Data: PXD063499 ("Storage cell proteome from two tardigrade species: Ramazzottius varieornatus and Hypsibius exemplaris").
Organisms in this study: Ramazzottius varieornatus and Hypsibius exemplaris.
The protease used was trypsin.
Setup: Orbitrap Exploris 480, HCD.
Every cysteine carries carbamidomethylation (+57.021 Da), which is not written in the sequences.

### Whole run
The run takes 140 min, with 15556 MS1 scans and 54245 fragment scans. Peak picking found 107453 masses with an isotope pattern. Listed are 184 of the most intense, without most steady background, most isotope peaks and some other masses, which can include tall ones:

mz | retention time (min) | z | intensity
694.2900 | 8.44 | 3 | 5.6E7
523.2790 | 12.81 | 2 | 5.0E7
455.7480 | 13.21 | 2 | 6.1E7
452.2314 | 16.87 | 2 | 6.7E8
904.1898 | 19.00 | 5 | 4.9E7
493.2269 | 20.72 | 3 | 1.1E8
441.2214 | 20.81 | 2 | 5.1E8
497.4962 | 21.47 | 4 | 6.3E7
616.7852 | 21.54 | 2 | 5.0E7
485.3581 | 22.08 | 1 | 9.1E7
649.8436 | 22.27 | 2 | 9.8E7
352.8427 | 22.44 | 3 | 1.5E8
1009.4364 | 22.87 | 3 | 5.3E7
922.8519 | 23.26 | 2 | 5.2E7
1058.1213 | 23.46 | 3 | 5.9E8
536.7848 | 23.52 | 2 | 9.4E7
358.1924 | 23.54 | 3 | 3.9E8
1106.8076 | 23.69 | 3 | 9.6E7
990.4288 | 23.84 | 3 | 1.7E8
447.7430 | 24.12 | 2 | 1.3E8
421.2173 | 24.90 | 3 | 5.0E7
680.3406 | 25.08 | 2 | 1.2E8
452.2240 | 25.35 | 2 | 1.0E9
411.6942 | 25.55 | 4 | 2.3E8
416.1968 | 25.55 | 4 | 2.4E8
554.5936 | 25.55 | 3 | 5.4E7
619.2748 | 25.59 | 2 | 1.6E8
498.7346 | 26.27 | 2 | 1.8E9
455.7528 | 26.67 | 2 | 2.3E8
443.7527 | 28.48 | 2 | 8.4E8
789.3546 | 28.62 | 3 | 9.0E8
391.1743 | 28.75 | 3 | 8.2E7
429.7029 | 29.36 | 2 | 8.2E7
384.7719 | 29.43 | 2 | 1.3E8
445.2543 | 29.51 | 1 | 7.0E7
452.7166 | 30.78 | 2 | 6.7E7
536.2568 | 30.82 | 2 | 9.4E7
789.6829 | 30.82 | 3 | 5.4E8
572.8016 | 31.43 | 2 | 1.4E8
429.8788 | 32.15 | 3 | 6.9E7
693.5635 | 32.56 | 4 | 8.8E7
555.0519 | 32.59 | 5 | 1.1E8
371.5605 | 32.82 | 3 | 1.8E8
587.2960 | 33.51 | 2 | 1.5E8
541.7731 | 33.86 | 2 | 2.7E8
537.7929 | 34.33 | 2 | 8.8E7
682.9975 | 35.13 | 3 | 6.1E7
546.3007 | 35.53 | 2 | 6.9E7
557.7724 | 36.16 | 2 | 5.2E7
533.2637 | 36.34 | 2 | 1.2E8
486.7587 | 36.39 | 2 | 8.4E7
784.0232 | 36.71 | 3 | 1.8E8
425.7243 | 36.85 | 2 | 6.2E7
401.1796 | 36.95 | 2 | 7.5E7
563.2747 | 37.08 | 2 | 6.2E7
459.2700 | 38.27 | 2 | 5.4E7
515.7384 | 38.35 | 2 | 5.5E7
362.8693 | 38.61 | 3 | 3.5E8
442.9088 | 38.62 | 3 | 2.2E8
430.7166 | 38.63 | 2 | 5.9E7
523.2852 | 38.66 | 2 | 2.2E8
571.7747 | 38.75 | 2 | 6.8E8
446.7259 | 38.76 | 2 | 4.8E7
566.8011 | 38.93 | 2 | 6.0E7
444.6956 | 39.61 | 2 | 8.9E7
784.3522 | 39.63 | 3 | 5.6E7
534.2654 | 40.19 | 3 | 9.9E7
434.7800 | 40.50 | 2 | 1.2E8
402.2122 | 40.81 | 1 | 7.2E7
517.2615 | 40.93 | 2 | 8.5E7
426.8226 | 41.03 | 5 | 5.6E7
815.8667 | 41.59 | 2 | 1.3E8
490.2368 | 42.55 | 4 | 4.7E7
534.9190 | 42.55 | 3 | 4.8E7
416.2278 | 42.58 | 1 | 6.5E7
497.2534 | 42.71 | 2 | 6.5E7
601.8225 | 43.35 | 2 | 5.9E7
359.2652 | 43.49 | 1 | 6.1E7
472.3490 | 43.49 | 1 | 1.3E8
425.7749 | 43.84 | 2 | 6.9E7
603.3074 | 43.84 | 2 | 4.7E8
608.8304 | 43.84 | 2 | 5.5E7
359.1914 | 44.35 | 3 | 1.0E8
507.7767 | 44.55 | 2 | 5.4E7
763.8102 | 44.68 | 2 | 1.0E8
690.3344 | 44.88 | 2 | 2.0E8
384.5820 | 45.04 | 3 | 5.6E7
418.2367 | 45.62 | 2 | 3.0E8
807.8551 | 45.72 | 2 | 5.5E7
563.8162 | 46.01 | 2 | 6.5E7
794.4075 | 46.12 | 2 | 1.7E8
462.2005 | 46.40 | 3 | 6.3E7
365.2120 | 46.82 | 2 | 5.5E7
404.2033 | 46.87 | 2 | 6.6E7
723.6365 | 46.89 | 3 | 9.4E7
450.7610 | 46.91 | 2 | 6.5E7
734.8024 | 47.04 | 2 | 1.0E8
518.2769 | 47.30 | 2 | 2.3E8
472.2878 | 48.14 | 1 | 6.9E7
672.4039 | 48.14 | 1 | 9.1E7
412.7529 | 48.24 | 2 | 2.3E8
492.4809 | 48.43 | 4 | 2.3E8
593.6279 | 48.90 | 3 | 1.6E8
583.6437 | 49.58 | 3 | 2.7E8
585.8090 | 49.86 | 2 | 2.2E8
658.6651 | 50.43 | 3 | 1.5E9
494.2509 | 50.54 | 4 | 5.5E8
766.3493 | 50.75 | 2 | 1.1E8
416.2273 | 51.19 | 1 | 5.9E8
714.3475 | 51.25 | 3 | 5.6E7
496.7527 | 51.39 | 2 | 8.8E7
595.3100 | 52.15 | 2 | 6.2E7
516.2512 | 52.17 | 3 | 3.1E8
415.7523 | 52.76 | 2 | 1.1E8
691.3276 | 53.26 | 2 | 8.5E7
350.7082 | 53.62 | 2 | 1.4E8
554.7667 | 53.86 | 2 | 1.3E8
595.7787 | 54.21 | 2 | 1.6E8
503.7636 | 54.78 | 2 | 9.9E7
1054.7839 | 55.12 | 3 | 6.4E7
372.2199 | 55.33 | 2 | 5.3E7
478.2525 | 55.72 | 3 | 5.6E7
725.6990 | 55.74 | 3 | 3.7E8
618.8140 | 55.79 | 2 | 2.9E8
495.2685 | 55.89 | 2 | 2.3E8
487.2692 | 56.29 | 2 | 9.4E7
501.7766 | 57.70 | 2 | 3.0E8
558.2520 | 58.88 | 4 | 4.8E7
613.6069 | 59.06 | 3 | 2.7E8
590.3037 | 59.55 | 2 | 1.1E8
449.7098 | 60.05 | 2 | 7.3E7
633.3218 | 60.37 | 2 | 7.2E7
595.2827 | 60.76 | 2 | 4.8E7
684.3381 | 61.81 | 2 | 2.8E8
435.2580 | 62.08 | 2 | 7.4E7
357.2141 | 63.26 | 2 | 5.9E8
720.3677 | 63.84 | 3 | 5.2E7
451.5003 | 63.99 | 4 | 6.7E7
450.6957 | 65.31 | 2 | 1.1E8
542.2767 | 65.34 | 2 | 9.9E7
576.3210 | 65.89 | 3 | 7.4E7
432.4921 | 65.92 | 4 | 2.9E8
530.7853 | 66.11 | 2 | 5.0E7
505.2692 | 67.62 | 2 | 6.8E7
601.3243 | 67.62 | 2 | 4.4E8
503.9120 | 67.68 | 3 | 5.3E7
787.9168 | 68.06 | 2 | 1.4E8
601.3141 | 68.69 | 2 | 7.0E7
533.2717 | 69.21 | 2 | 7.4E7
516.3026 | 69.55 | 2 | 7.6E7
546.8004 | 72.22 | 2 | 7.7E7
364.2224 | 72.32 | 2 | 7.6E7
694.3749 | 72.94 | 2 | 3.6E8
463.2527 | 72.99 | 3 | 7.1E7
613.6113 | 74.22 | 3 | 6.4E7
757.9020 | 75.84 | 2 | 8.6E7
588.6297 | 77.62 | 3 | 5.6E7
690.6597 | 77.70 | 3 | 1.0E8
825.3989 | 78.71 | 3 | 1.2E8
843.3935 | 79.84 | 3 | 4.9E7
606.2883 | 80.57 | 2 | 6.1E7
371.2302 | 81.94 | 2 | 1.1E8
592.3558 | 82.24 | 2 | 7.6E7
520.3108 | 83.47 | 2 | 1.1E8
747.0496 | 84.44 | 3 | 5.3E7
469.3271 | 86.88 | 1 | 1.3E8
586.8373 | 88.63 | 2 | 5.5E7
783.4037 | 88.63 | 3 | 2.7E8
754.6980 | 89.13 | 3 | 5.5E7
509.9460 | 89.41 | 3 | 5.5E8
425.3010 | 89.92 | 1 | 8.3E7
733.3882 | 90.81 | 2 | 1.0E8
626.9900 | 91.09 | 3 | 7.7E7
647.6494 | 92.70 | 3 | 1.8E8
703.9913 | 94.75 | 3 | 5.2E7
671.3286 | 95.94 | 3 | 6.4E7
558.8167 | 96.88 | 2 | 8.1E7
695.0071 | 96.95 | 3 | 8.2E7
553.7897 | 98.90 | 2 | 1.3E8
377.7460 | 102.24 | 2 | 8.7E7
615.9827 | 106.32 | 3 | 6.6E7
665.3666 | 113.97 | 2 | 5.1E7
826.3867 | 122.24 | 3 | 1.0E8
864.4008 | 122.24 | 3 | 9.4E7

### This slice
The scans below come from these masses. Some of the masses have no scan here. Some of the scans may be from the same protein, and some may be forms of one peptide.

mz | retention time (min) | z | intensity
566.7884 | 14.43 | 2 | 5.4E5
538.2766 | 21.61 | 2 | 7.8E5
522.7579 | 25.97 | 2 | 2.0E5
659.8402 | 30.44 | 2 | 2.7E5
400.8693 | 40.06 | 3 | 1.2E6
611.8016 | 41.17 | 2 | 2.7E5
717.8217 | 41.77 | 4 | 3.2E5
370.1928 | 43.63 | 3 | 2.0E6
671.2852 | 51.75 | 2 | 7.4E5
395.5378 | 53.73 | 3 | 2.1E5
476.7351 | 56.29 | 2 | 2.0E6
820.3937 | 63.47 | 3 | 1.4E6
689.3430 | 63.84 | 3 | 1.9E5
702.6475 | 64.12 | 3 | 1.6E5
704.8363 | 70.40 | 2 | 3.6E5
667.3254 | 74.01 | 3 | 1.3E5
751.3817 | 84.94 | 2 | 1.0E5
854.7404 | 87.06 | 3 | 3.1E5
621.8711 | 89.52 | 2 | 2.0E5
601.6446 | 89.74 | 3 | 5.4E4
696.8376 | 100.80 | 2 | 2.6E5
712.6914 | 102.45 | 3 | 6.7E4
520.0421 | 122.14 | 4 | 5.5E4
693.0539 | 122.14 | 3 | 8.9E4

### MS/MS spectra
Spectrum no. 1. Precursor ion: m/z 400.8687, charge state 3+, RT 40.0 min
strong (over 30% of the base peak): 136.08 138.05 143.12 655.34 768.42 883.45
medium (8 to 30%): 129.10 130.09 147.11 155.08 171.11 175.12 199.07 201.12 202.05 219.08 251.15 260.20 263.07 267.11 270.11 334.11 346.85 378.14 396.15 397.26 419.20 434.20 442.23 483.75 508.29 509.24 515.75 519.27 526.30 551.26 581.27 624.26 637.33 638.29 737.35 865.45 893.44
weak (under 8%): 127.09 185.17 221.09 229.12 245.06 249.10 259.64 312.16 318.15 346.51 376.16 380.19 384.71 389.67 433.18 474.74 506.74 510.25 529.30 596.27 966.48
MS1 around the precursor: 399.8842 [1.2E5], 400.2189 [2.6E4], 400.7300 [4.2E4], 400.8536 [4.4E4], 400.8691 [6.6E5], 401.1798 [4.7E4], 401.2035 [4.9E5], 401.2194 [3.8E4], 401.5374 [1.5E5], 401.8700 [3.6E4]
Fragment matches:
| m/z | ion |
|---|---|
| 147.11 | y(1) +K |
| 260.20 | y(2) +L |
| 397.26 | y(3) +H |
| 526.30 | y(4) +E |
| 655.34 | y(5) +E |
| 768.42 | y(6) +I |
| 384.71 | y(6)^2 |
| 883.45 | y(7) +D |
| 442.23 | y(7)^2 |
| 515.75 | y(8)^2 +M(ox) |
| 551.26 | y(9)^2 +A |
| 171.11 | b(2) +VA |
| 318.15 | b(3) +M(ox) |
| 433.18 | b(4) +D |
| 129.10 | y(1)-H2O |
| 130.09 | y(1)-NH3 |
| 508.29 | y(4)-H2O |
| 637.33 | y(5)-H2O |
| 865.45 | y(7)-H2O |
| 483.75 | y(8)-CH4SO^2 |
| 506.74 | y(8)-H2O^2 |
| 519.27 | y(9)-CH4SO^2 |
| 143.12 | a(2) |
| 201.12 | internal-DI-CO |
| 219.08 | internal-AM(ox) |
| 229.12 | internal-DI |
| 249.10 | internal-EH-H2O |
| 251.15 | internal-HL |
| 263.07 | internal-M(ox)D |
| 267.11 | internal-EH |
| 334.11 | internal-AM(ox)D |
| 376.16 | internal-M(ox)DI |
| 378.14 | internal-EEH-H2O |
| 380.19 | internal-EHL |
| 396.15 | internal-EEH |
Peptide call: VAM(ox)DIEEHLK
Certainty: 99%

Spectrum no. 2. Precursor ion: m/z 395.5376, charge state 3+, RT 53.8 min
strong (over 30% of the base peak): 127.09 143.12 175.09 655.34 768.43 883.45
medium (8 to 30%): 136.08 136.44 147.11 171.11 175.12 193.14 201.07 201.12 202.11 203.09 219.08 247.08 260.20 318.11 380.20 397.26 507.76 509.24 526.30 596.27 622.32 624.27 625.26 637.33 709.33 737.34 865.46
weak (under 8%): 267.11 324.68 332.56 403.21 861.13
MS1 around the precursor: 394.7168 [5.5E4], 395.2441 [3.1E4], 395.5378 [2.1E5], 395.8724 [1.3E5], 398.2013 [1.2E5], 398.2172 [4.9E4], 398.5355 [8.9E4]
Against scan 1, the neutral mass is about 15.99 Da lighter. Shared peaks include that scan's b(2), y(1), y(2), y(3), y(4), y(5), y(6) and y(7). Shifted by that mass, divided by the ion's charge: that scan's y(8)^2 to 507.76.
Fragment matches:
| m/z | ion |
|---|---|
| 147.11 | y(1) +K |
| 260.20 | y(2) +L |
| 397.26 | y(3) +H |
| 526.30 | y(4) +E |
| 655.34 | y(5) +E |
| 768.43 | y(6) +I |
| 883.45 | y(7) +D |
| 507.76 | y(8)^2 +M |
| 171.11 | b(2) +VA |
| 637.33 | y(5)-H2O |
| 865.46 | y(7)-H2O |
| 143.12 | a(2) |
| 175.09 | internal-AM-CO |
| 203.09 | internal-AM |
| 219.08 | internal-MD-CO |
| 247.08 | internal-MD |
| 267.11 | internal-EH |
| 318.11 | internal-AMD |
| 380.20 | internal-EHL |
| 509.24 | internal-IEEH |
Peptide call: VAMDIEEHLK
Certainty: 99%

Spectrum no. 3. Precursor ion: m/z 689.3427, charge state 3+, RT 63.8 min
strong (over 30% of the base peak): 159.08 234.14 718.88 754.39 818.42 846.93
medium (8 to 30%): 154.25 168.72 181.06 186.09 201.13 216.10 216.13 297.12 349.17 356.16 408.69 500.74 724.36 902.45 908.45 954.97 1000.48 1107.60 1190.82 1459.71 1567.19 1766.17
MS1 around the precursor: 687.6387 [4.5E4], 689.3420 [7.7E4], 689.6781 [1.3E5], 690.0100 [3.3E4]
Fragment matches:
| m/z | ion |
|---|---|
| 234.14 | y(2) +SK |
| 349.17 | y(3) +D |
| 724.36 | y(6) +FLD |
| 718.88 | y(12)^2 |
| 754.39 | y(13)^2 +A |
| 818.42 | y(14)^2 +Q |
| 846.93 | y(15)^2 +G |
| 159.08 | b(2) +TG |
| 216.13 | y(2)-H2O |
| 902.45 | y(16)-NH3^2 |
| 356.16 | b(4)-H2O |
| 186.09 | internal-QG |
| 216.10 | internal-SQ |
Peptide call: TGSQGQATQVRVEFLDDSK
Certainty: 90%

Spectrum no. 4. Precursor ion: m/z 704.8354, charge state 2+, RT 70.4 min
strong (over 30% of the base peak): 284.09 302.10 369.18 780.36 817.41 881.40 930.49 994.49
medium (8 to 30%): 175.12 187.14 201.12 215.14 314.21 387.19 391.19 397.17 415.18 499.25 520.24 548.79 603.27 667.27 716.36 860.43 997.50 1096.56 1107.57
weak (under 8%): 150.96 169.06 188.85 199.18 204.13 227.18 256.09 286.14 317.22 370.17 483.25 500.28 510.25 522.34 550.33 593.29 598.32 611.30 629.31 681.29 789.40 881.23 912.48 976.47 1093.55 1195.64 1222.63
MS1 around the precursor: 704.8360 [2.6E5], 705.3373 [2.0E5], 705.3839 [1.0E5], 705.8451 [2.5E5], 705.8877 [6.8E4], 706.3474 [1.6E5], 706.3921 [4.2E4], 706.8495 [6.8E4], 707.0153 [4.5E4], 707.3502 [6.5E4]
Fragment matches:
| m/z | ion |
|---|---|
| 175.12 | y(1) +R |
| 391.19 | y(3) +SE |
| 520.24 | y(4) +E |
| 667.27 | y(5) +M(ox) |
| 780.36 | y(6) +L |
| 881.40 | y(7) +T |
| 994.49 | y(8) +L |
| 1107.57 | y(9) +I |
| 302.10 | b(3) +EGD |
| 415.18 | b(4) +I |
| 603.27 | y(5)-CH4SO |
| 716.36 | y(6)-CH4SO |
| 817.41 | y(7)-CH4SO |
| 930.49 | y(8)-CH4SO |
| 976.47 | y(8)-H2O |
| 169.06 | b(2)-H2O |
| 284.09 | b(3)-H2O |
| 397.17 | b(4)-H2O |
| 510.25 | b(5)-H2O |
| 611.30 | b(6)-H2O |
| 387.19 | a(4) |
| 187.14 | internal-LT-CO |
| 199.18 | internal-IL-CO |
| 215.14 | internal-LT |
| 227.18 | internal-IL |
| 286.14 | internal-GDI |
Peptide call: EGDILTLM(ox)ESER
Certainty: 99%

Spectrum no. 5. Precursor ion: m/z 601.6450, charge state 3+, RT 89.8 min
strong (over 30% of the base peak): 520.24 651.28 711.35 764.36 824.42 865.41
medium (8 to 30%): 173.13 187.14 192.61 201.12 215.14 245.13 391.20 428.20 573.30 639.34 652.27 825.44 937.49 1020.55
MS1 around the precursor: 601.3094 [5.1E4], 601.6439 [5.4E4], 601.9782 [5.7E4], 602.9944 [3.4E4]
Fragment matches:
| m/z | ion |
|---|---|
| 391.20 | y(3) +SER |
| 520.24 | y(4) +E |
| 651.28 | y(5) +M |
| 764.36 | y(6) +L |
| 865.41 | y(7) +T |
| 711.35 | b(7) |
| 824.42 | b(8) +I |
| 937.49 | b(9) +L |
| 1020.55 | b(10)-H2O |
| 245.13 | internal-LM |
Peptide call: GPVREGDILTLMESER isolated at M+1
Certainty: 90%

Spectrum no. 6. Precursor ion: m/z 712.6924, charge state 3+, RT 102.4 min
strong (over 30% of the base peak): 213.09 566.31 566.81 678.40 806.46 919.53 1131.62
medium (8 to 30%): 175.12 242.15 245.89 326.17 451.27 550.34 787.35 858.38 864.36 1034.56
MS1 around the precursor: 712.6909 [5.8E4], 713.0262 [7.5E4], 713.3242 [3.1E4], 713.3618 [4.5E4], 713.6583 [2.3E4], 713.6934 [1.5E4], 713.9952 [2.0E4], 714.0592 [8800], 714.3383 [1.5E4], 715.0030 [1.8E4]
Fragment matches:
| m/z | ion |
|---|---|
| 175.12 | y(1) +R |
| 451.27 | y(3) +YI |
| 550.34 | y(4) +V |
| 678.40 | y(5) +Q |
| 806.46 | y(6) +Q |
| 919.53 | y(7) +L |
| 1034.56 | y(8) +D |
| 1131.62 | y(9) +P |
| 566.31 | y(9)^2 |
| 242.15 | b(2) +LQ |
| 787.35 | b(7) |
| 858.38 | b(8) +A |
| 326.17 | b(3)-NH3 |
| 213.09 | internal-PD |
| 566.81 | y(9)^2 iso1 |
Peptide call: LQTEEADAFPDLQQVYIR
Certainty: 99%

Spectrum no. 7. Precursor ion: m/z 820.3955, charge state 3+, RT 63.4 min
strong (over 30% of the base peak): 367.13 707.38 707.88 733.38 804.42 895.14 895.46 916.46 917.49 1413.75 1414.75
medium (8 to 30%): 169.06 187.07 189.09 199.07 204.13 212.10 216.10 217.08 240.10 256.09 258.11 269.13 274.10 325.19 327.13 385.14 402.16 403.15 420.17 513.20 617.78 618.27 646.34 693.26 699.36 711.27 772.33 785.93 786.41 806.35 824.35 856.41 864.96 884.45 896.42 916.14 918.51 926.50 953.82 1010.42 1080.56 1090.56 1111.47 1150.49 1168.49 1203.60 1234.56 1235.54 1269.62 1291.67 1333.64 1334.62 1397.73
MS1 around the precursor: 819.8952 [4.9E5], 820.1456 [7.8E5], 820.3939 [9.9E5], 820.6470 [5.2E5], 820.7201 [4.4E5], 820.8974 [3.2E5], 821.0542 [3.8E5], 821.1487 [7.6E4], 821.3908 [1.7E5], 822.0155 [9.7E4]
Fragment matches:
| m/z | ion |
|---|---|
| 204.13 | y(2) +GK |
| 646.34 | y(6) |
| 733.38 | y(7) +S |
| 804.42 | y(8) +A |
| 917.49 | y(9) +I |
| 1080.56 | y(10) +Y |
| 1291.67 | y(12) +PN |
| 711.27 | b(6) |
| 824.35 | b(7) +I |
| 1010.42 | b(9) +AD |
| 1111.47 | b(10) +T |
| 1168.49 | b(11) +G |
| 786.41 | y(8)-H2O |
| 916.46 | y(18)-H2O^2 |
| 693.26 | b(6)-H2O |
| 806.35 | b(7)-H2O |
| 1150.49 | b(11)-H2O |
| 216.10 | a(2) |
| 256.09 | internal-DTG-H2O |
| 269.13 | internal-GPN |
| 274.10 | internal-DTG |
Peptide call: NEHDNTIADTGPNYIASNNTLGK
Certainty: 90%

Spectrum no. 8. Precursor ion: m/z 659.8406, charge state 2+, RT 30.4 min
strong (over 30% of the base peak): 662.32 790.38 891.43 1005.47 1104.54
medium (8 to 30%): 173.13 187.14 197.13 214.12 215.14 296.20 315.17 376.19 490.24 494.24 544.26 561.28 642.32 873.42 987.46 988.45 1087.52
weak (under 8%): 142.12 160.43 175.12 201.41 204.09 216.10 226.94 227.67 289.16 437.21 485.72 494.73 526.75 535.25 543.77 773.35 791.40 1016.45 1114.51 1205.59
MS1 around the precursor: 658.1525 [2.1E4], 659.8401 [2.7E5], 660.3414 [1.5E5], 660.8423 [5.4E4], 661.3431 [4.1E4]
Fragment matches:
| m/z | ion |
|---|---|
| 175.12 | y(1) +R |
| 289.16 | y(2) +N |
| 376.19 | y(3) +S |
| 490.24 | y(4) +N |
| 561.28 | y(5) +A |
| 662.32 | y(6) +T |
| 790.38 | y(7) +Q |
| 891.43 | y(8) +T |
| 1005.47 | y(9) +N |
| 1104.54 | y(10) +V |
| 1205.59 | y(11) +T |
| 215.14 | b(2) +LT |
| 773.35 | y(7)-NH3 |
| 873.42 | y(8)-H2O |
| 437.21 | y(8)-H2O^2 |
| 987.46 | y(9)-H2O |
| 988.45 | y(9)-NH3 |
| 494.24 | y(9)-H2O^2 |
| 494.73 | y(9)-NH3^2 |
| 1087.52 | y(10)-NH3 |
| 543.77 | y(10)-H2O^2 |
| 544.26 | y(10)-NH3^2 |
| 197.13 | b(2)-H2O |
| 296.20 | b(3)-H2O |
| 187.14 | a(2) |
| 214.12 | internal-VN |
| 216.10 | internal-NT |
| 315.17 | internal-TVN |
Peptide call: LTVNTQTANSNR
Certainty: 99%

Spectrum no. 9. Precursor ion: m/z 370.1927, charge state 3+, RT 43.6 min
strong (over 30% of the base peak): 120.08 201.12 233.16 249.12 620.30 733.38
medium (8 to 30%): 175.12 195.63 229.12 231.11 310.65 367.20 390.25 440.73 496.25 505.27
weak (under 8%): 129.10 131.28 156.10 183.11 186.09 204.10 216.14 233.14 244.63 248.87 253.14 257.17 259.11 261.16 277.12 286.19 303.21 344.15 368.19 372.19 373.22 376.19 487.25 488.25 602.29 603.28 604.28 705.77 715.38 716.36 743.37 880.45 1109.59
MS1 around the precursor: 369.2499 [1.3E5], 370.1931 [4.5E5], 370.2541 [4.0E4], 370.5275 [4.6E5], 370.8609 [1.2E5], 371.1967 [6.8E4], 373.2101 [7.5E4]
Fragment matches:
| m/z | ion |
|---|---|
| 175.12 | y(1) +R |
| 303.21 | y(2) +K |
| 390.25 | y(3) +S |
| 195.63 | y(3)^2 |
| 505.27 | y(4) +D |
| 253.14 | y(4)^2 |
| 620.30 | y(5) +D |
| 310.65 | y(5)^2 |
| 733.38 | y(6) +L |
| 367.20 | y(6)^2 |
| 880.45 | y(7) +F |
| 440.73 | y(7)^2 |
| 229.12 | b(2) +VE |
| 376.19 | b(3) +F |
| 286.19 | y(2)-NH3 |
| 373.22 | y(3)-NH3 |
| 488.25 | y(4)-NH3 |
| 244.63 | y(4)-NH3^2 |
| 602.29 | y(5)-H2O |
| 715.38 | y(6)-H2O |
| 716.36 | y(6)-NH3 |
| 496.25 | y(8)-H2O^2 |
| 201.12 | a(2) |
| 216.14 | internal-SK |
| 233.16 | internal-FL-CO |
| 249.12 | internal-EF-CO |
| 259.11 | internal-EF-H2O |
| 261.16 | internal-FL |
| 277.12 | internal-EF |
| 344.15 | internal-LDD |
| 120.08 | imm. F |
Peptide call: VEFLDDSKR
Certainty: 99%

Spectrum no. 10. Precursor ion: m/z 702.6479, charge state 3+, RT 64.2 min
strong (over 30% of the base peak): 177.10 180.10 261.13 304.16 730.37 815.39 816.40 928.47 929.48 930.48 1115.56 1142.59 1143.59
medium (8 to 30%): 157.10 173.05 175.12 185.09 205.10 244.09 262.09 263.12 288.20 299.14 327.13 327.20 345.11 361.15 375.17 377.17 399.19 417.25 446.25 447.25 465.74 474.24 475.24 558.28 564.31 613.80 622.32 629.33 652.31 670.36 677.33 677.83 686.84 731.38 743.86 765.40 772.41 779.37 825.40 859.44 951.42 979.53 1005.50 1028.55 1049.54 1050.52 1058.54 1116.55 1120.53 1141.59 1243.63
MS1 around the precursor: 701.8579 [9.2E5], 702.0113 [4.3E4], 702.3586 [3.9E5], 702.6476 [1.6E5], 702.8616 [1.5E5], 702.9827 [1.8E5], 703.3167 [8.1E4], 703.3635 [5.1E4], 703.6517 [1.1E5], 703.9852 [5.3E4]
Fragment matches:
| m/z | ion |
|---|---|
| 175.12 | y(1) +R |
| 288.20 | y(2) +L |
| 417.25 | y(3) +E |
| 564.31 | y(4) +F |
| 772.41 | y(6) +AH |
| 859.44 | y(7) +S |
| 930.48 | y(8) +A |
| 465.74 | y(8)^2 |
| 1058.54 | y(9) +Q |
| 1115.56 | y(10) +G |
| 558.28 | y(10)^2 |
| 1243.63 | y(11) +Q |
| 622.32 | y(11)^2 |
| 743.86 | y(13)^2 +DQ |
| 779.37 | y(14)^2 +A |
| 951.42 | y(17)^2 +DDN |
| 205.10 | b(2) +GF |
| 613.80 | y(11)-NH3^2 |
| 677.33 | y(12)-H2O^2 |
| 677.83 | y(12)-NH3^2 |
| 177.10 | a(2) |
| 345.11 | internal-DDN |
Peptide call: GFDDNADQQGQASAHFELR
Certainty: 99%
Another precursor seems to contribute: IM(ox)NVIGEPIDER/2 at m/z 701.36, with b(2) 261.13, y(2) 304.16, b(3) 375.17, b(4) 474.24, y(5) 629.33, y(7) 815.39, y(8) 928.47, y(10) 1141.59

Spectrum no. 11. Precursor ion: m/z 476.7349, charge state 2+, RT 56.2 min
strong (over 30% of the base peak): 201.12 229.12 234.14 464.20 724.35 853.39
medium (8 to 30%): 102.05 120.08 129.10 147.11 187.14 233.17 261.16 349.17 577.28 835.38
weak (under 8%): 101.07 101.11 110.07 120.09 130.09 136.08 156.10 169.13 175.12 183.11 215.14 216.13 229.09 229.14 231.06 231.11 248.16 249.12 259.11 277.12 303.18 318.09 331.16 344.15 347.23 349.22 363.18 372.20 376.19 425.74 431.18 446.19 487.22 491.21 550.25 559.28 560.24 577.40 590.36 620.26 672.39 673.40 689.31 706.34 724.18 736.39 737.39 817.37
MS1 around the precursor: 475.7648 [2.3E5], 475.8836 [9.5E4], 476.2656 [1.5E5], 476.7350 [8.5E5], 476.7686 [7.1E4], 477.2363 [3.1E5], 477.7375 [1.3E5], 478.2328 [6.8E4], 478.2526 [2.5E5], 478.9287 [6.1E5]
Against scan 9, the neutral mass is about 156.10 Da lighter. The peaks in common include that scan's b(2) and b(3). Moved by the same mass: scan 9's y(2) to 147.11 (y(1) here), y(3) to 234.14 (y(2) here), y(4) to 349.17 (y(3) here), y(5) to 464.20 (y(4) here), y(6) to 577.28 (y(5) here).
Fragment matches:
| m/z | ion |
|---|---|
| 147.11 | y(1) +K |
| 234.14 | y(2) +S |
| 349.17 | y(3) +D |
| 464.20 | y(4) +D |
| 577.28 | y(5) +L |
| 724.35 | y(6) +F |
| 853.39 | y(7) +E |
| 229.12 | b(2) +VE |
| 376.19 | b(3) +F |
| 129.10 | y(1)-H2O |
| 130.09 | y(1)-NH3 |
| 216.13 | y(2)-H2O |
| 331.16 | y(3)-H2O |
| 446.19 | y(4)-H2O |
| 559.28 | y(5)-H2O |
| 706.34 | y(6)-H2O |
| 835.38 | y(7)-H2O |
| 201.12 | a(2) |
| 231.06 | internal-DD |
| 233.17 | internal-FL-CO |
| 249.12 | internal-EF-CO |
| 259.11 | internal-EF-H2O |
| 261.16 | internal-FL |
| 277.12 | internal-EF |
| 318.09 | internal-DDS |
| 344.15 | internal-LDD |
| 431.18 | internal-LDDS |
| 491.21 | internal-FLDD |
| 101.11 | imm. K |
| 102.05 | imm. E |
| 120.08 | imm. F |
Peptide call: VEFLDDSK
Certainty: 99%

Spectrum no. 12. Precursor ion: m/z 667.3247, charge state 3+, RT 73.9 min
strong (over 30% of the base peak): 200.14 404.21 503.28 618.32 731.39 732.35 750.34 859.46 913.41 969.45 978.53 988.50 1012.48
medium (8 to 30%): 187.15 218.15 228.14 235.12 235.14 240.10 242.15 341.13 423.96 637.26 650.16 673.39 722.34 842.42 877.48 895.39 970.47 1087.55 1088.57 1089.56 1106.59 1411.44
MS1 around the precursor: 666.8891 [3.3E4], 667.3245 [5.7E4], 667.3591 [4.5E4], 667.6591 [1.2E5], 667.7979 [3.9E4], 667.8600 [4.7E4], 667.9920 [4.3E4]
Fragment matches: none made
Peptide call: no peptide assigned

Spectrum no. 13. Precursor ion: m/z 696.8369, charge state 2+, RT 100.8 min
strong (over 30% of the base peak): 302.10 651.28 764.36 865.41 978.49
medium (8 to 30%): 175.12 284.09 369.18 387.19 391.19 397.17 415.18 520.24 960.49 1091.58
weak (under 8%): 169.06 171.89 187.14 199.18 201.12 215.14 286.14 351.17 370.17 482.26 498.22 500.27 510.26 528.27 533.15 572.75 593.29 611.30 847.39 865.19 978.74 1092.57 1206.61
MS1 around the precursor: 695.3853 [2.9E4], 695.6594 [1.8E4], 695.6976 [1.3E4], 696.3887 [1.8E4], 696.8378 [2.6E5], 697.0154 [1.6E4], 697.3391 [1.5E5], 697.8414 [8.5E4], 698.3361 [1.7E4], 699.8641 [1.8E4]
Against scan 4, the neutral mass is about 16.00 Da lighter. The peaks in common include scan 4's b(3), b(4), y(1), y(3) and y(4). Moved by the same mass: that scan's y(5) to 651.28, y(6) to 764.36, y(7) to 865.41, y(8) to 978.49, y(9) to 1091.58.
Fragment matches:
| m/z | ion |
|---|---|
| 175.12 | y(1) +R |
| 391.19 | y(3) +SE |
| 520.24 | y(4) +E |
| 651.28 | y(5) +M |
| 764.36 | y(6) +L |
| 865.41 | y(7) +T |
| 978.49 | y(8) +L |
| 1091.58 | y(9) +I |
| 1206.61 | y(10) +D |
| 302.10 | b(3) +EGD |
| 415.18 | b(4) +I |
| 528.27 | b(5) +L |
| 169.06 | b(2)-H2O |
| 284.09 | b(3)-H2O |
| 397.17 | b(4)-H2O |
| 611.30 | b(6)-H2O |
| 387.19 | a(4) |
| 500.27 | a(5) |
| 187.14 | internal-LT-CO |
| 215.14 | internal-LT |
| 286.14 | internal-GDI |
Peptide call: EGDILTLMESER
Certainty: 99%

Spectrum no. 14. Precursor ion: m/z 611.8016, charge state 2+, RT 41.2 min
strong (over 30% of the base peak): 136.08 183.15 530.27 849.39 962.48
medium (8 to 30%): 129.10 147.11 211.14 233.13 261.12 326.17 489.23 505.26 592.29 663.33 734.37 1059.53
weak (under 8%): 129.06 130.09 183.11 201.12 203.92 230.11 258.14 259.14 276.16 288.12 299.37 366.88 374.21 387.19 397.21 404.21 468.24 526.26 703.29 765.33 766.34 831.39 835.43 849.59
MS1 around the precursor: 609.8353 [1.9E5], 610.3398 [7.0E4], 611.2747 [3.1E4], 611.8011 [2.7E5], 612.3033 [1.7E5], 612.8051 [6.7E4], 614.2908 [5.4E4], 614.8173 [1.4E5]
Fragment matches:
| m/z | ion |
|---|---|
| 147.11 | y(1) +K |
| 276.16 | y(2) +E |
| 505.26 | y(4) +TQ |
| 592.29 | y(5) +S |
| 663.33 | y(6) +A |
| 734.37 | y(7) +A |
| 849.39 | y(8) +D |
| 962.48 | y(9) +I |
| 1059.53 | y(10) +P |
| 530.27 | y(10)^2 |
| 261.12 | b(2) +YP |
| 374.21 | b(3) +I |
| 489.23 | b(4) +D |
| 129.10 | y(1)-H2O |
| 130.09 | y(1)-NH3 |
| 258.14 | y(2)-H2O |
| 387.19 | y(3)-NH3 |
| 831.39 | y(8)-H2O |
| 233.13 | a(2) |
| 183.15 | internal-PI-CO |
| 211.14 | internal-PI |
| 230.11 | internal-TQ |
| 326.17 | internal-PID |
| 397.21 | internal-PIDA |
| 136.08 | imm. Y |
Peptide call: YPIDAASTQEK
Certainty: 99%

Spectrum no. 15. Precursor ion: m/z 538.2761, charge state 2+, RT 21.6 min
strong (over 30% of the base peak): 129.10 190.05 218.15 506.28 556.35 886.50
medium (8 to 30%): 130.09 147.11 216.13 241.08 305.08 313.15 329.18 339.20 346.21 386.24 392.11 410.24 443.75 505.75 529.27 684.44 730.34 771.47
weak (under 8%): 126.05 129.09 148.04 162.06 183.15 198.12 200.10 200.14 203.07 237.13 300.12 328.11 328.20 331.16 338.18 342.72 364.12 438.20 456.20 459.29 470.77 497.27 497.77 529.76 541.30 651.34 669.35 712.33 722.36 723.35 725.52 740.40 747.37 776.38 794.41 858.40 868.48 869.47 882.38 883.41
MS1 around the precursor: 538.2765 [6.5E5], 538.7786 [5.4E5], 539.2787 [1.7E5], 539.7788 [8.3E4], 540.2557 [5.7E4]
Fragment matches:
| m/z | ion |
|---|---|
| 147.11 | y(1) +K |
| 218.15 | y(2) +A |
| 346.21 | y(3) +Q |
| 459.29 | y(4) +I |
| 556.35 | y(5) +P |
| 684.44 | y(6) +K |
| 342.72 | y(6)^2 |
| 771.47 | y(7) +S |
| 386.24 | y(7)^2 |
| 886.50 | y(8) +D |
| 443.75 | y(8)^2 |
| 190.05 | b(1) +(ac)-M(ox) |
| 305.08 | b(2) +D |
| 392.11 | b(3) +S |
| 730.34 | b(6) +KPI |
| 858.40 | b(7) +Q |
| 129.10 | y(1)-H2O |
| 130.09 | y(1)-NH3 |
| 200.14 | y(2)-H2O |
| 328.20 | y(3)-H2O |
| 329.18 | y(3)-NH3 |
| 868.48 | y(8)-H2O |
| 869.47 | y(8)-NH3 |
| 241.08 | b(2)-CH4SO |
| 328.11 | b(3)-CH4SO |
| 712.33 | b(6)-H2O |
| 794.41 | b(7)-CH4SO |
| 162.06 | a(1) |
| 364.12 | a(3) |
| 506.28 | parent-CH4SO^2 |
| 529.27 | parent-H2O^2 |
| 529.76 | parent-NH3^2 |
| 198.12 | internal-SK-H2O |
| 200.10 | internal-QA |
| 203.07 | internal-DS |
| 216.13 | internal-SK |
| 313.15 | internal-DSK-H2O |
| 331.16 | internal-DSK |
| 339.20 | internal-PIQ |
| 410.24 | internal-PIQA |
Peptide call: (ac)-M(ox)DSKPIQAK
Certainty: 99%

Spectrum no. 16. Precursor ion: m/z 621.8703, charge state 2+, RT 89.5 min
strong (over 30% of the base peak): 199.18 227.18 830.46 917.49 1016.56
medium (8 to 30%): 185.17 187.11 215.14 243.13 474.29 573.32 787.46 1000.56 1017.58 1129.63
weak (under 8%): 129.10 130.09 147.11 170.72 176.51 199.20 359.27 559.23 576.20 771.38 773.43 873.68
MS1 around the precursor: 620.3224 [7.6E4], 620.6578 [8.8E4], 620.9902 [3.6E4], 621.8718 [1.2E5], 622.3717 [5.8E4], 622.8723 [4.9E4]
Fragment matches:
| m/z | ion |
|---|---|
| 147.11 | y(1) +K |
| 359.27 | y(3) +LV |
| 474.29 | y(4) +D |
| 773.43 | y(7) +DAI |
| 830.46 | y(8) +G |
| 917.49 | y(9) +S |
| 1016.56 | y(10) +V |
| 227.18 | b(2) +LL |
| 129.10 | y(1)-H2O |
| 130.09 | y(1)-NH3 |
| 199.18 | a(2) |
| 187.11 | internal-VS |
Peptide call: LLVSGDAIDLVK
Certainty: 99%

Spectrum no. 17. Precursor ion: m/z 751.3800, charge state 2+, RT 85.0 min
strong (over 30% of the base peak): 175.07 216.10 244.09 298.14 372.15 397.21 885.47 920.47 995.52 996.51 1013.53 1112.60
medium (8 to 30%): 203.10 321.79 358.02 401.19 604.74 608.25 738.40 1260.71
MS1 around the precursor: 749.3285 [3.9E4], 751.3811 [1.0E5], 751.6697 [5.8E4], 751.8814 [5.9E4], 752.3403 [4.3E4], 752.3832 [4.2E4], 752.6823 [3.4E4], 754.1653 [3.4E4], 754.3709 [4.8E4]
Fragment matches:
| m/z | ion |
|---|---|
| 397.21 | y(3) +YSK |
| 738.40 | y(6) +DLL |
| 885.47 | y(7) +F |
| 1013.53 | y(8) +Q |
| 1112.60 | y(9) +V |
| 175.07 | b(2) +SS |
| 995.52 | y(8)-H2O |
| 996.51 | y(8)-NH3 |
| 244.09 | b(3)-H2O |
| 372.15 | b(4)-H2O |
| 216.10 | internal-SQ |
Peptide call: SSSQVQFDLLYSK
Certainty: 99%

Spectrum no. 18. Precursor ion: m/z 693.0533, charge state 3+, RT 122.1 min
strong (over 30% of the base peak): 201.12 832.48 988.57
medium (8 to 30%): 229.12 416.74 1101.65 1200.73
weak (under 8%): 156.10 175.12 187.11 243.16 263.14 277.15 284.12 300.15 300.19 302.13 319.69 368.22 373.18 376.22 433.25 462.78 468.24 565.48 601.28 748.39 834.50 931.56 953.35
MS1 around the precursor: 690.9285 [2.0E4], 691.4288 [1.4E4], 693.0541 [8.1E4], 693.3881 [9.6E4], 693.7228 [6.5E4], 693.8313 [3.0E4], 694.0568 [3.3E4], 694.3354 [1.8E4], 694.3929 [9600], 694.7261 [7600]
Fragment matches:
| m/z | ion |
|---|---|
| 175.12 | y(1) +R |
| 319.69 | y(5)^2 |
| 368.22 | y(6)^2 +P |
| 832.48 | y(7) +P |
| 416.74 | y(7)^2 |
| 931.56 | y(8) +V |
| 988.57 | y(9) +G |
| 1101.65 | y(10) +I |
| 1200.73 | y(11) +V |
| 229.12 | b(2) +DI |
| 300.15 | b(3) +A |
| 601.28 | b(6) +DSV |
| 201.12 | a(2) |
| 187.11 | internal-SV |
| 263.14 | internal-YV |
| 277.15 | internal-LY |
| 284.12 | internal-DSV-H2O |
| 300.19 | internal-SVL |
| 302.13 | internal-DSV |
| 376.22 | internal-VLY |
| 433.25 | internal-YVIG |
Peptide call: DIADSVLYVIGVPPHVNIR
Certainty: 99%

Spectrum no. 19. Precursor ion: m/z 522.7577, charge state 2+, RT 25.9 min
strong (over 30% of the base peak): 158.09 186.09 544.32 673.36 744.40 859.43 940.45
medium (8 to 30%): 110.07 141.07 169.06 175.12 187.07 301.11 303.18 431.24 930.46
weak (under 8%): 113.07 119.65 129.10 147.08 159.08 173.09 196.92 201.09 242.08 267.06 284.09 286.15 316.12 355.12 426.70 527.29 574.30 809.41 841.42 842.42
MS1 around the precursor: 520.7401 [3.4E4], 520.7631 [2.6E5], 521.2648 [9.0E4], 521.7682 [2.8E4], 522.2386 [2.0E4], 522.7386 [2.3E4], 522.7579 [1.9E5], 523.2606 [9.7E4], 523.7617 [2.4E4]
Fragment matches:
| m/z | ion |
|---|---|
| 175.12 | y(1) +R |
| 303.18 | y(2) +Q |
| 431.24 | y(3) +Q |
| 544.32 | y(4) +L |
| 673.36 | y(5) +E |
| 744.40 | y(6) +A |
| 859.43 | y(7) +D |
| 930.46 | y(8) +A |
| 186.09 | b(2) +NA |
| 301.11 | b(3) +D |
| 286.15 | y(2)-NH3 |
| 527.29 | y(4)-NH3 |
| 841.42 | y(7)-H2O |
| 169.06 | b(2)-NH3 |
| 284.09 | b(3)-NH3 |
| 355.12 | b(4)-NH3 |
| 158.09 | a(2) |
| 159.08 | internal-AD-CO |
| 173.09 | internal-AE-CO |
| 187.07 | internal-AD |
| 201.09 | internal-AE |
Peptide call: NADAELQQR
Certainty: 99%

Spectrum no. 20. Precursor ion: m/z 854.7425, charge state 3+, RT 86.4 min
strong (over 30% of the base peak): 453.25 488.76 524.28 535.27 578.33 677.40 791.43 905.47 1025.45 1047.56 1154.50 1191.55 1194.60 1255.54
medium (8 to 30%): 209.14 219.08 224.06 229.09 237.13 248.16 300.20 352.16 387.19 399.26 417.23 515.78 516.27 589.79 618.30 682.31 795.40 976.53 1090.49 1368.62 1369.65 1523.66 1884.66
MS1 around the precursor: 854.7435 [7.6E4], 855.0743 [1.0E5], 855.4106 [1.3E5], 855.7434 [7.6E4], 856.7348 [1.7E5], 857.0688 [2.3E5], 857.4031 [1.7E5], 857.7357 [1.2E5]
Fragment matches:
| m/z | ion |
|---|---|
| 248.16 | y(2) +TK |
| 535.27 | y(5) +TGE |
| 682.31 | y(6) +M(ox) |
| 795.40 | y(7) +L |
| 1025.45 | y(9) +DD |
| 1154.50 | y(10) +E |
| 1255.54 | y(11) +T |
| 1368.62 | y(12) +L |
| 237.13 | b(2) +HV |
| 352.16 | b(3) +D |
| 578.33 | b(5) +IL |
| 677.40 | b(6) +V |
| 791.43 | b(7) +N |
| 905.47 | b(8) +N |
| 453.25 | b(8)^2 |
| 976.53 | b(9) +A |
| 488.76 | b(9)^2 |
| 1047.56 | b(10) +A |
| 524.28 | b(10)^2 |
| 1194.60 | b(11) +M(ox) |
| 1090.49 | y(10)-CH4SO |
| 515.78 | b(10)-NH3^2 |
| 209.14 | a(2) |
| 219.08 | internal-AM(ox) |
| 229.09 | internal-NN |
Peptide call: HVDILVNNAAM(ox)LTEDDLM(ox)TGETK
Certainty: 99%

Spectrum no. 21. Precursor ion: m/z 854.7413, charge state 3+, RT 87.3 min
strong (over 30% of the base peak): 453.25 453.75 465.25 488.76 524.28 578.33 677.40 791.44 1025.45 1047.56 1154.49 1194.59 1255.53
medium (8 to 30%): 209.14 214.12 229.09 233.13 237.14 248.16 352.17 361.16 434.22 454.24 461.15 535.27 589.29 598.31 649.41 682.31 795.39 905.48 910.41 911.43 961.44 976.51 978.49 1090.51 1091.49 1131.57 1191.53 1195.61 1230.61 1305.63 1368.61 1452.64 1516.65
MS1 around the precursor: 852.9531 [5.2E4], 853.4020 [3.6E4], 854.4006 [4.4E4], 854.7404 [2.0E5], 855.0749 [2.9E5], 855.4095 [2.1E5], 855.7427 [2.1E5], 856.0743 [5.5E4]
Same precursor as scan 20. Shared peaks include scan 20's y(2), y(5), y(6), y(7), y(9), y(10), y(11) and y(12).
Fragment matches:
| m/z | ion |
|---|---|
| 248.16 | y(2) +TK |
| 434.22 | y(4) +GE |
| 535.27 | y(5) +T |
| 682.31 | y(6) +M(ox) |
| 795.39 | y(7) +L |
| 910.41 | y(8) +D |
| 1025.45 | y(9) +D |
| 1154.49 | y(10) +E |
| 1255.53 | y(11) +T |
| 1368.61 | y(12) +L |
| 237.14 | b(2) +HV |
| 352.17 | b(3) +D |
| 465.25 | b(4) +I |
| 578.33 | b(5) +L |
| 677.40 | b(6) +V |
| 791.44 | b(7) +N |
| 905.48 | b(8) +N |
| 453.25 | b(8)^2 |
| 976.51 | b(9) +A |
| 488.76 | b(9)^2 |
| 1047.56 | b(10) +A |
| 524.28 | b(10)^2 |
| 1194.59 | b(11) +M(ox) |
| 589.29 | b(11)-NH3^2 |
| 209.14 | a(2) |
| 229.09 | internal-NN |
| 461.15 | internal-TEDD |
Peptide call: HVDILVNNAAM(ox)LTEDDLM(ox)TGETK
Certainty: 99%

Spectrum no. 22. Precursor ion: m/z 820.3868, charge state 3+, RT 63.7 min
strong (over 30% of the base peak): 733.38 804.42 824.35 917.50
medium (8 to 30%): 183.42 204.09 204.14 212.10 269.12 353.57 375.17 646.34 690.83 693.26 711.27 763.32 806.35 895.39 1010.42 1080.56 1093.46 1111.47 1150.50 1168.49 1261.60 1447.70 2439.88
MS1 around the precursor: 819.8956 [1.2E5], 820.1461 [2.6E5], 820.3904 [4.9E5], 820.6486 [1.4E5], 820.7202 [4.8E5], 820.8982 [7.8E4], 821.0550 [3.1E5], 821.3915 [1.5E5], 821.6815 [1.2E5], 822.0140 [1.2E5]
Same precursor as scan 7 and at about the same time. Shared peaks include that scan's b(10), b(11), y(2), y(6), y(7), y(8), y(9) and y(10).
Fragment matches:
| m/z | ion |
|---|---|
| 204.14 | y(2) +GK |
| 646.34 | y(6) |
| 733.38 | y(7) +S |
| 804.42 | y(8) +A |
| 917.50 | y(9) +I |
| 1080.56 | y(10) +Y |
| 711.27 | b(6) |
| 824.35 | b(7) +I |
| 895.39 | b(8) +A |
| 1010.42 | b(9) +D |
| 1111.47 | b(10) +T |
| 1168.49 | b(11) +G |
| 693.26 | b(6)-H2O |
| 806.35 | b(7)-H2O |
| 1093.46 | b(10)-H2O |
| 1150.50 | b(11)-H2O |
| 763.32 | b(14)-NH3^2 |
| 212.10 | internal-PN |
| 269.12 | internal-GPN |
| 375.17 | internal-PNY |
Peptide call: NEHDNTIADTGPNYIASNNTLGK
Certainty: 99%

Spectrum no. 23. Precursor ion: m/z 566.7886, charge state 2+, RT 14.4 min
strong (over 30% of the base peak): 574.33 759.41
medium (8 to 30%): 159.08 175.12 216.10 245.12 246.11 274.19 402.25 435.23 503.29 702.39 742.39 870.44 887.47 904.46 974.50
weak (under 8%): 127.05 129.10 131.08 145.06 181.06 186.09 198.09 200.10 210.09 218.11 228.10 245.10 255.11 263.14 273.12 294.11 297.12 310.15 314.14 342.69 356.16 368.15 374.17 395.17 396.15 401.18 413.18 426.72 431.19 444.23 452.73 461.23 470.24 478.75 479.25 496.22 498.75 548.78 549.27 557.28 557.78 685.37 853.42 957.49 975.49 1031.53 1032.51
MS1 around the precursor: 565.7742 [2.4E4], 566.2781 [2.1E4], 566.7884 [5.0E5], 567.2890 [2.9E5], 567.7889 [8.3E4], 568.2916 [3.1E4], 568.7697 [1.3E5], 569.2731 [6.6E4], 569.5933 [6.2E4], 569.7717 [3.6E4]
Fragment matches:
| m/z | ion |
|---|---|
| 175.12 | y(1) +R |
| 274.19 | y(2) +V |
| 402.25 | y(3) +Q |
| 503.29 | y(4) +T |
| 574.33 | y(5) +A |
| 702.39 | y(6) +Q |
| 759.41 | y(7) +G |
| 887.47 | y(8) +Q |
| 974.50 | y(9) +S |
| 1031.53 | y(10) +G |
| 159.08 | b(2) +TG |
| 246.11 | b(3) +S |
| 374.17 | b(4) +Q |
| 685.37 | y(6)-NH3 |
| 342.69 | y(6)-H2O^2 |
| 742.39 | y(7)-NH3 |
| 870.44 | y(8)-NH3 |
| 435.23 | y(8)-H2O^2 |
| 478.75 | y(9)-H2O^2 |
| 479.25 | y(9)-NH3^2 |
| 228.10 | b(3)-H2O |
| 356.16 | b(4)-H2O |
| 413.18 | b(5)-H2O |
| 131.08 | a(2) |
| 218.11 | a(3) |
| 557.78 | parent-H2O^2 |
| 127.05 | internal-GS-H2O |
| 145.06 | internal-GS |
| 186.09 | internal-QG |
| 198.09 | internal-SQ-H2O |
| 200.10 | internal-QA |
| 216.10 | internal-SQ |
| 255.11 | internal-GSQ-H2O |
| 273.12 | internal-GSQ |
| 314.14 | internal-QGQ |
| 401.18 | internal-SQGQ |
Peptide call: TGSQGQATQVR
Certainty: 99%

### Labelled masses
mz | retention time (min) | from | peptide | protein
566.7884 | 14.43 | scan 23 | TGSQGQATQVR | Small ribosomal subunit protein eS28 (A0A1D1W535)
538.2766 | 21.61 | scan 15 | (ac)-M(ox)DSKPIQAK | Small ribosomal subunit protein eS28 (A0A1D1W535)
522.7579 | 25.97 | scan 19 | NADAELQQR | AP-2 complex subunit alpha (A0A1D1V9A9)
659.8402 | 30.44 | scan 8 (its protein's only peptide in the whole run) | LTVNTQTANSNR | Chitin-binding type-2 domain-containing protein (A0A1D1UG29) (rests on one peptide)
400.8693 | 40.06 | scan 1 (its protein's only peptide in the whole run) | VAM(ox)DIEEHLK | P-type domain-containing protein (A0A1D1WAE7) (rests on one peptide)
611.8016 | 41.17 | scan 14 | YPIDAASTQEK | AP-2 complex subunit alpha (A0A1D1V9A9)
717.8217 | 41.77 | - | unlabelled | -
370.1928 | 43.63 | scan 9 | VEFLDDSKR | Small ribosomal subunit protein eS28 (A0A1D1W535)
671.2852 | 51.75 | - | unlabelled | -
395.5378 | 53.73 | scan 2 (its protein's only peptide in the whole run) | VAMDIEEHLK | P-type domain-containing protein (A0A1D1WAE7) (rests on one peptide)
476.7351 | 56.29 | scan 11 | VEFLDDSK | Small ribosomal subunit protein eS28 (A0A1D1W535)
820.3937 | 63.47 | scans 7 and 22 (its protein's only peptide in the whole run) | NEHDNTIADTGPNYIASNNTLGK | Uncharacterized protein (A0A1D1UX55) (rests on one peptide)
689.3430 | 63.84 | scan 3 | TGSQGQATQVRVEFLDDSK | Small ribosomal subunit protein eS28 (A0A1D1W535)
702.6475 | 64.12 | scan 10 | GFDDNADQQGQASAHFELR | RRM domain-containing protein (A0A1D1W5I0)
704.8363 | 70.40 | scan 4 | EGDILTLM(ox)ESER | Small ribosomal subunit protein eS28 (A0A1D1W535)
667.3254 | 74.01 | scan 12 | unlabelled | -
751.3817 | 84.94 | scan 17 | SSSQVQFDLLYSK | AP-2 complex subunit alpha (A0A1D1V9A9)
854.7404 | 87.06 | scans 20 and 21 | HVDILVNNAAM(ox)LTEDDLM(ox)TGETK | Dehydrogenase/reductase SDR family member 11 (A0A1D1VYJ6)
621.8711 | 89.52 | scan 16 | LLVSGDAIDLVK | AP-2 complex subunit alpha (A0A1D1V9A9)
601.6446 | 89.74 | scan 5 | GPVREGDILTLMESER isolated at M+1 | Small ribosomal subunit protein eS28 (A0A1D1W535)
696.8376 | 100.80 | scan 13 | EGDILTLMESER | Small ribosomal subunit protein eS28 (A0A1D1W535)
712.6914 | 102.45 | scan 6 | LQTEEADAFPDLQQVYIR | RRM domain-containing protein (A0A1D1W5I0)
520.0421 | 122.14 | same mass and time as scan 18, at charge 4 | DIADSVLYVIGVPPHVNIR | Dehydrogenase/reductase SDR family member 11 (A0A1D1VYJ6)
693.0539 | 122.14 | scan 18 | DIADSVLYVIGVPPHVNIR | Dehydrogenase/reductase SDR family member 11 (A0A1D1VYJ6)

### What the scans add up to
- Scans 3, 4, 5, 9, 11, 13, 15 and 23: 7 peptides of Small ribosomal subunit protein eS28 (RvY_18251-1, A0A1D1W535). These scans cover residues 1-9, 17-36 and 44-59 of its 65 residues.
- Scans 6 and 10: 2 peptides of RRM domain-containing protein (RvY_17813-1, A0A1D1W5I0). These scans cover residues 389-407 and 583-600 of its 688 residues.
- Scans 14, 16, 17 and 19: 4 peptides of AP-2 complex subunit alpha (RvY_09400-1, A0A1D1V9A9). These scans cover residues 153-164, 516-528, 570-578 and 892-902 of its 972 residues.
- Scans 18, 20 and 21: 2 peptides of Dehydrogenase/reductase SDR family member 11 (RvY_16467-1, A0A1D1VYJ6). These scans cover residues 93-115 and 243-261 of its 273 residues.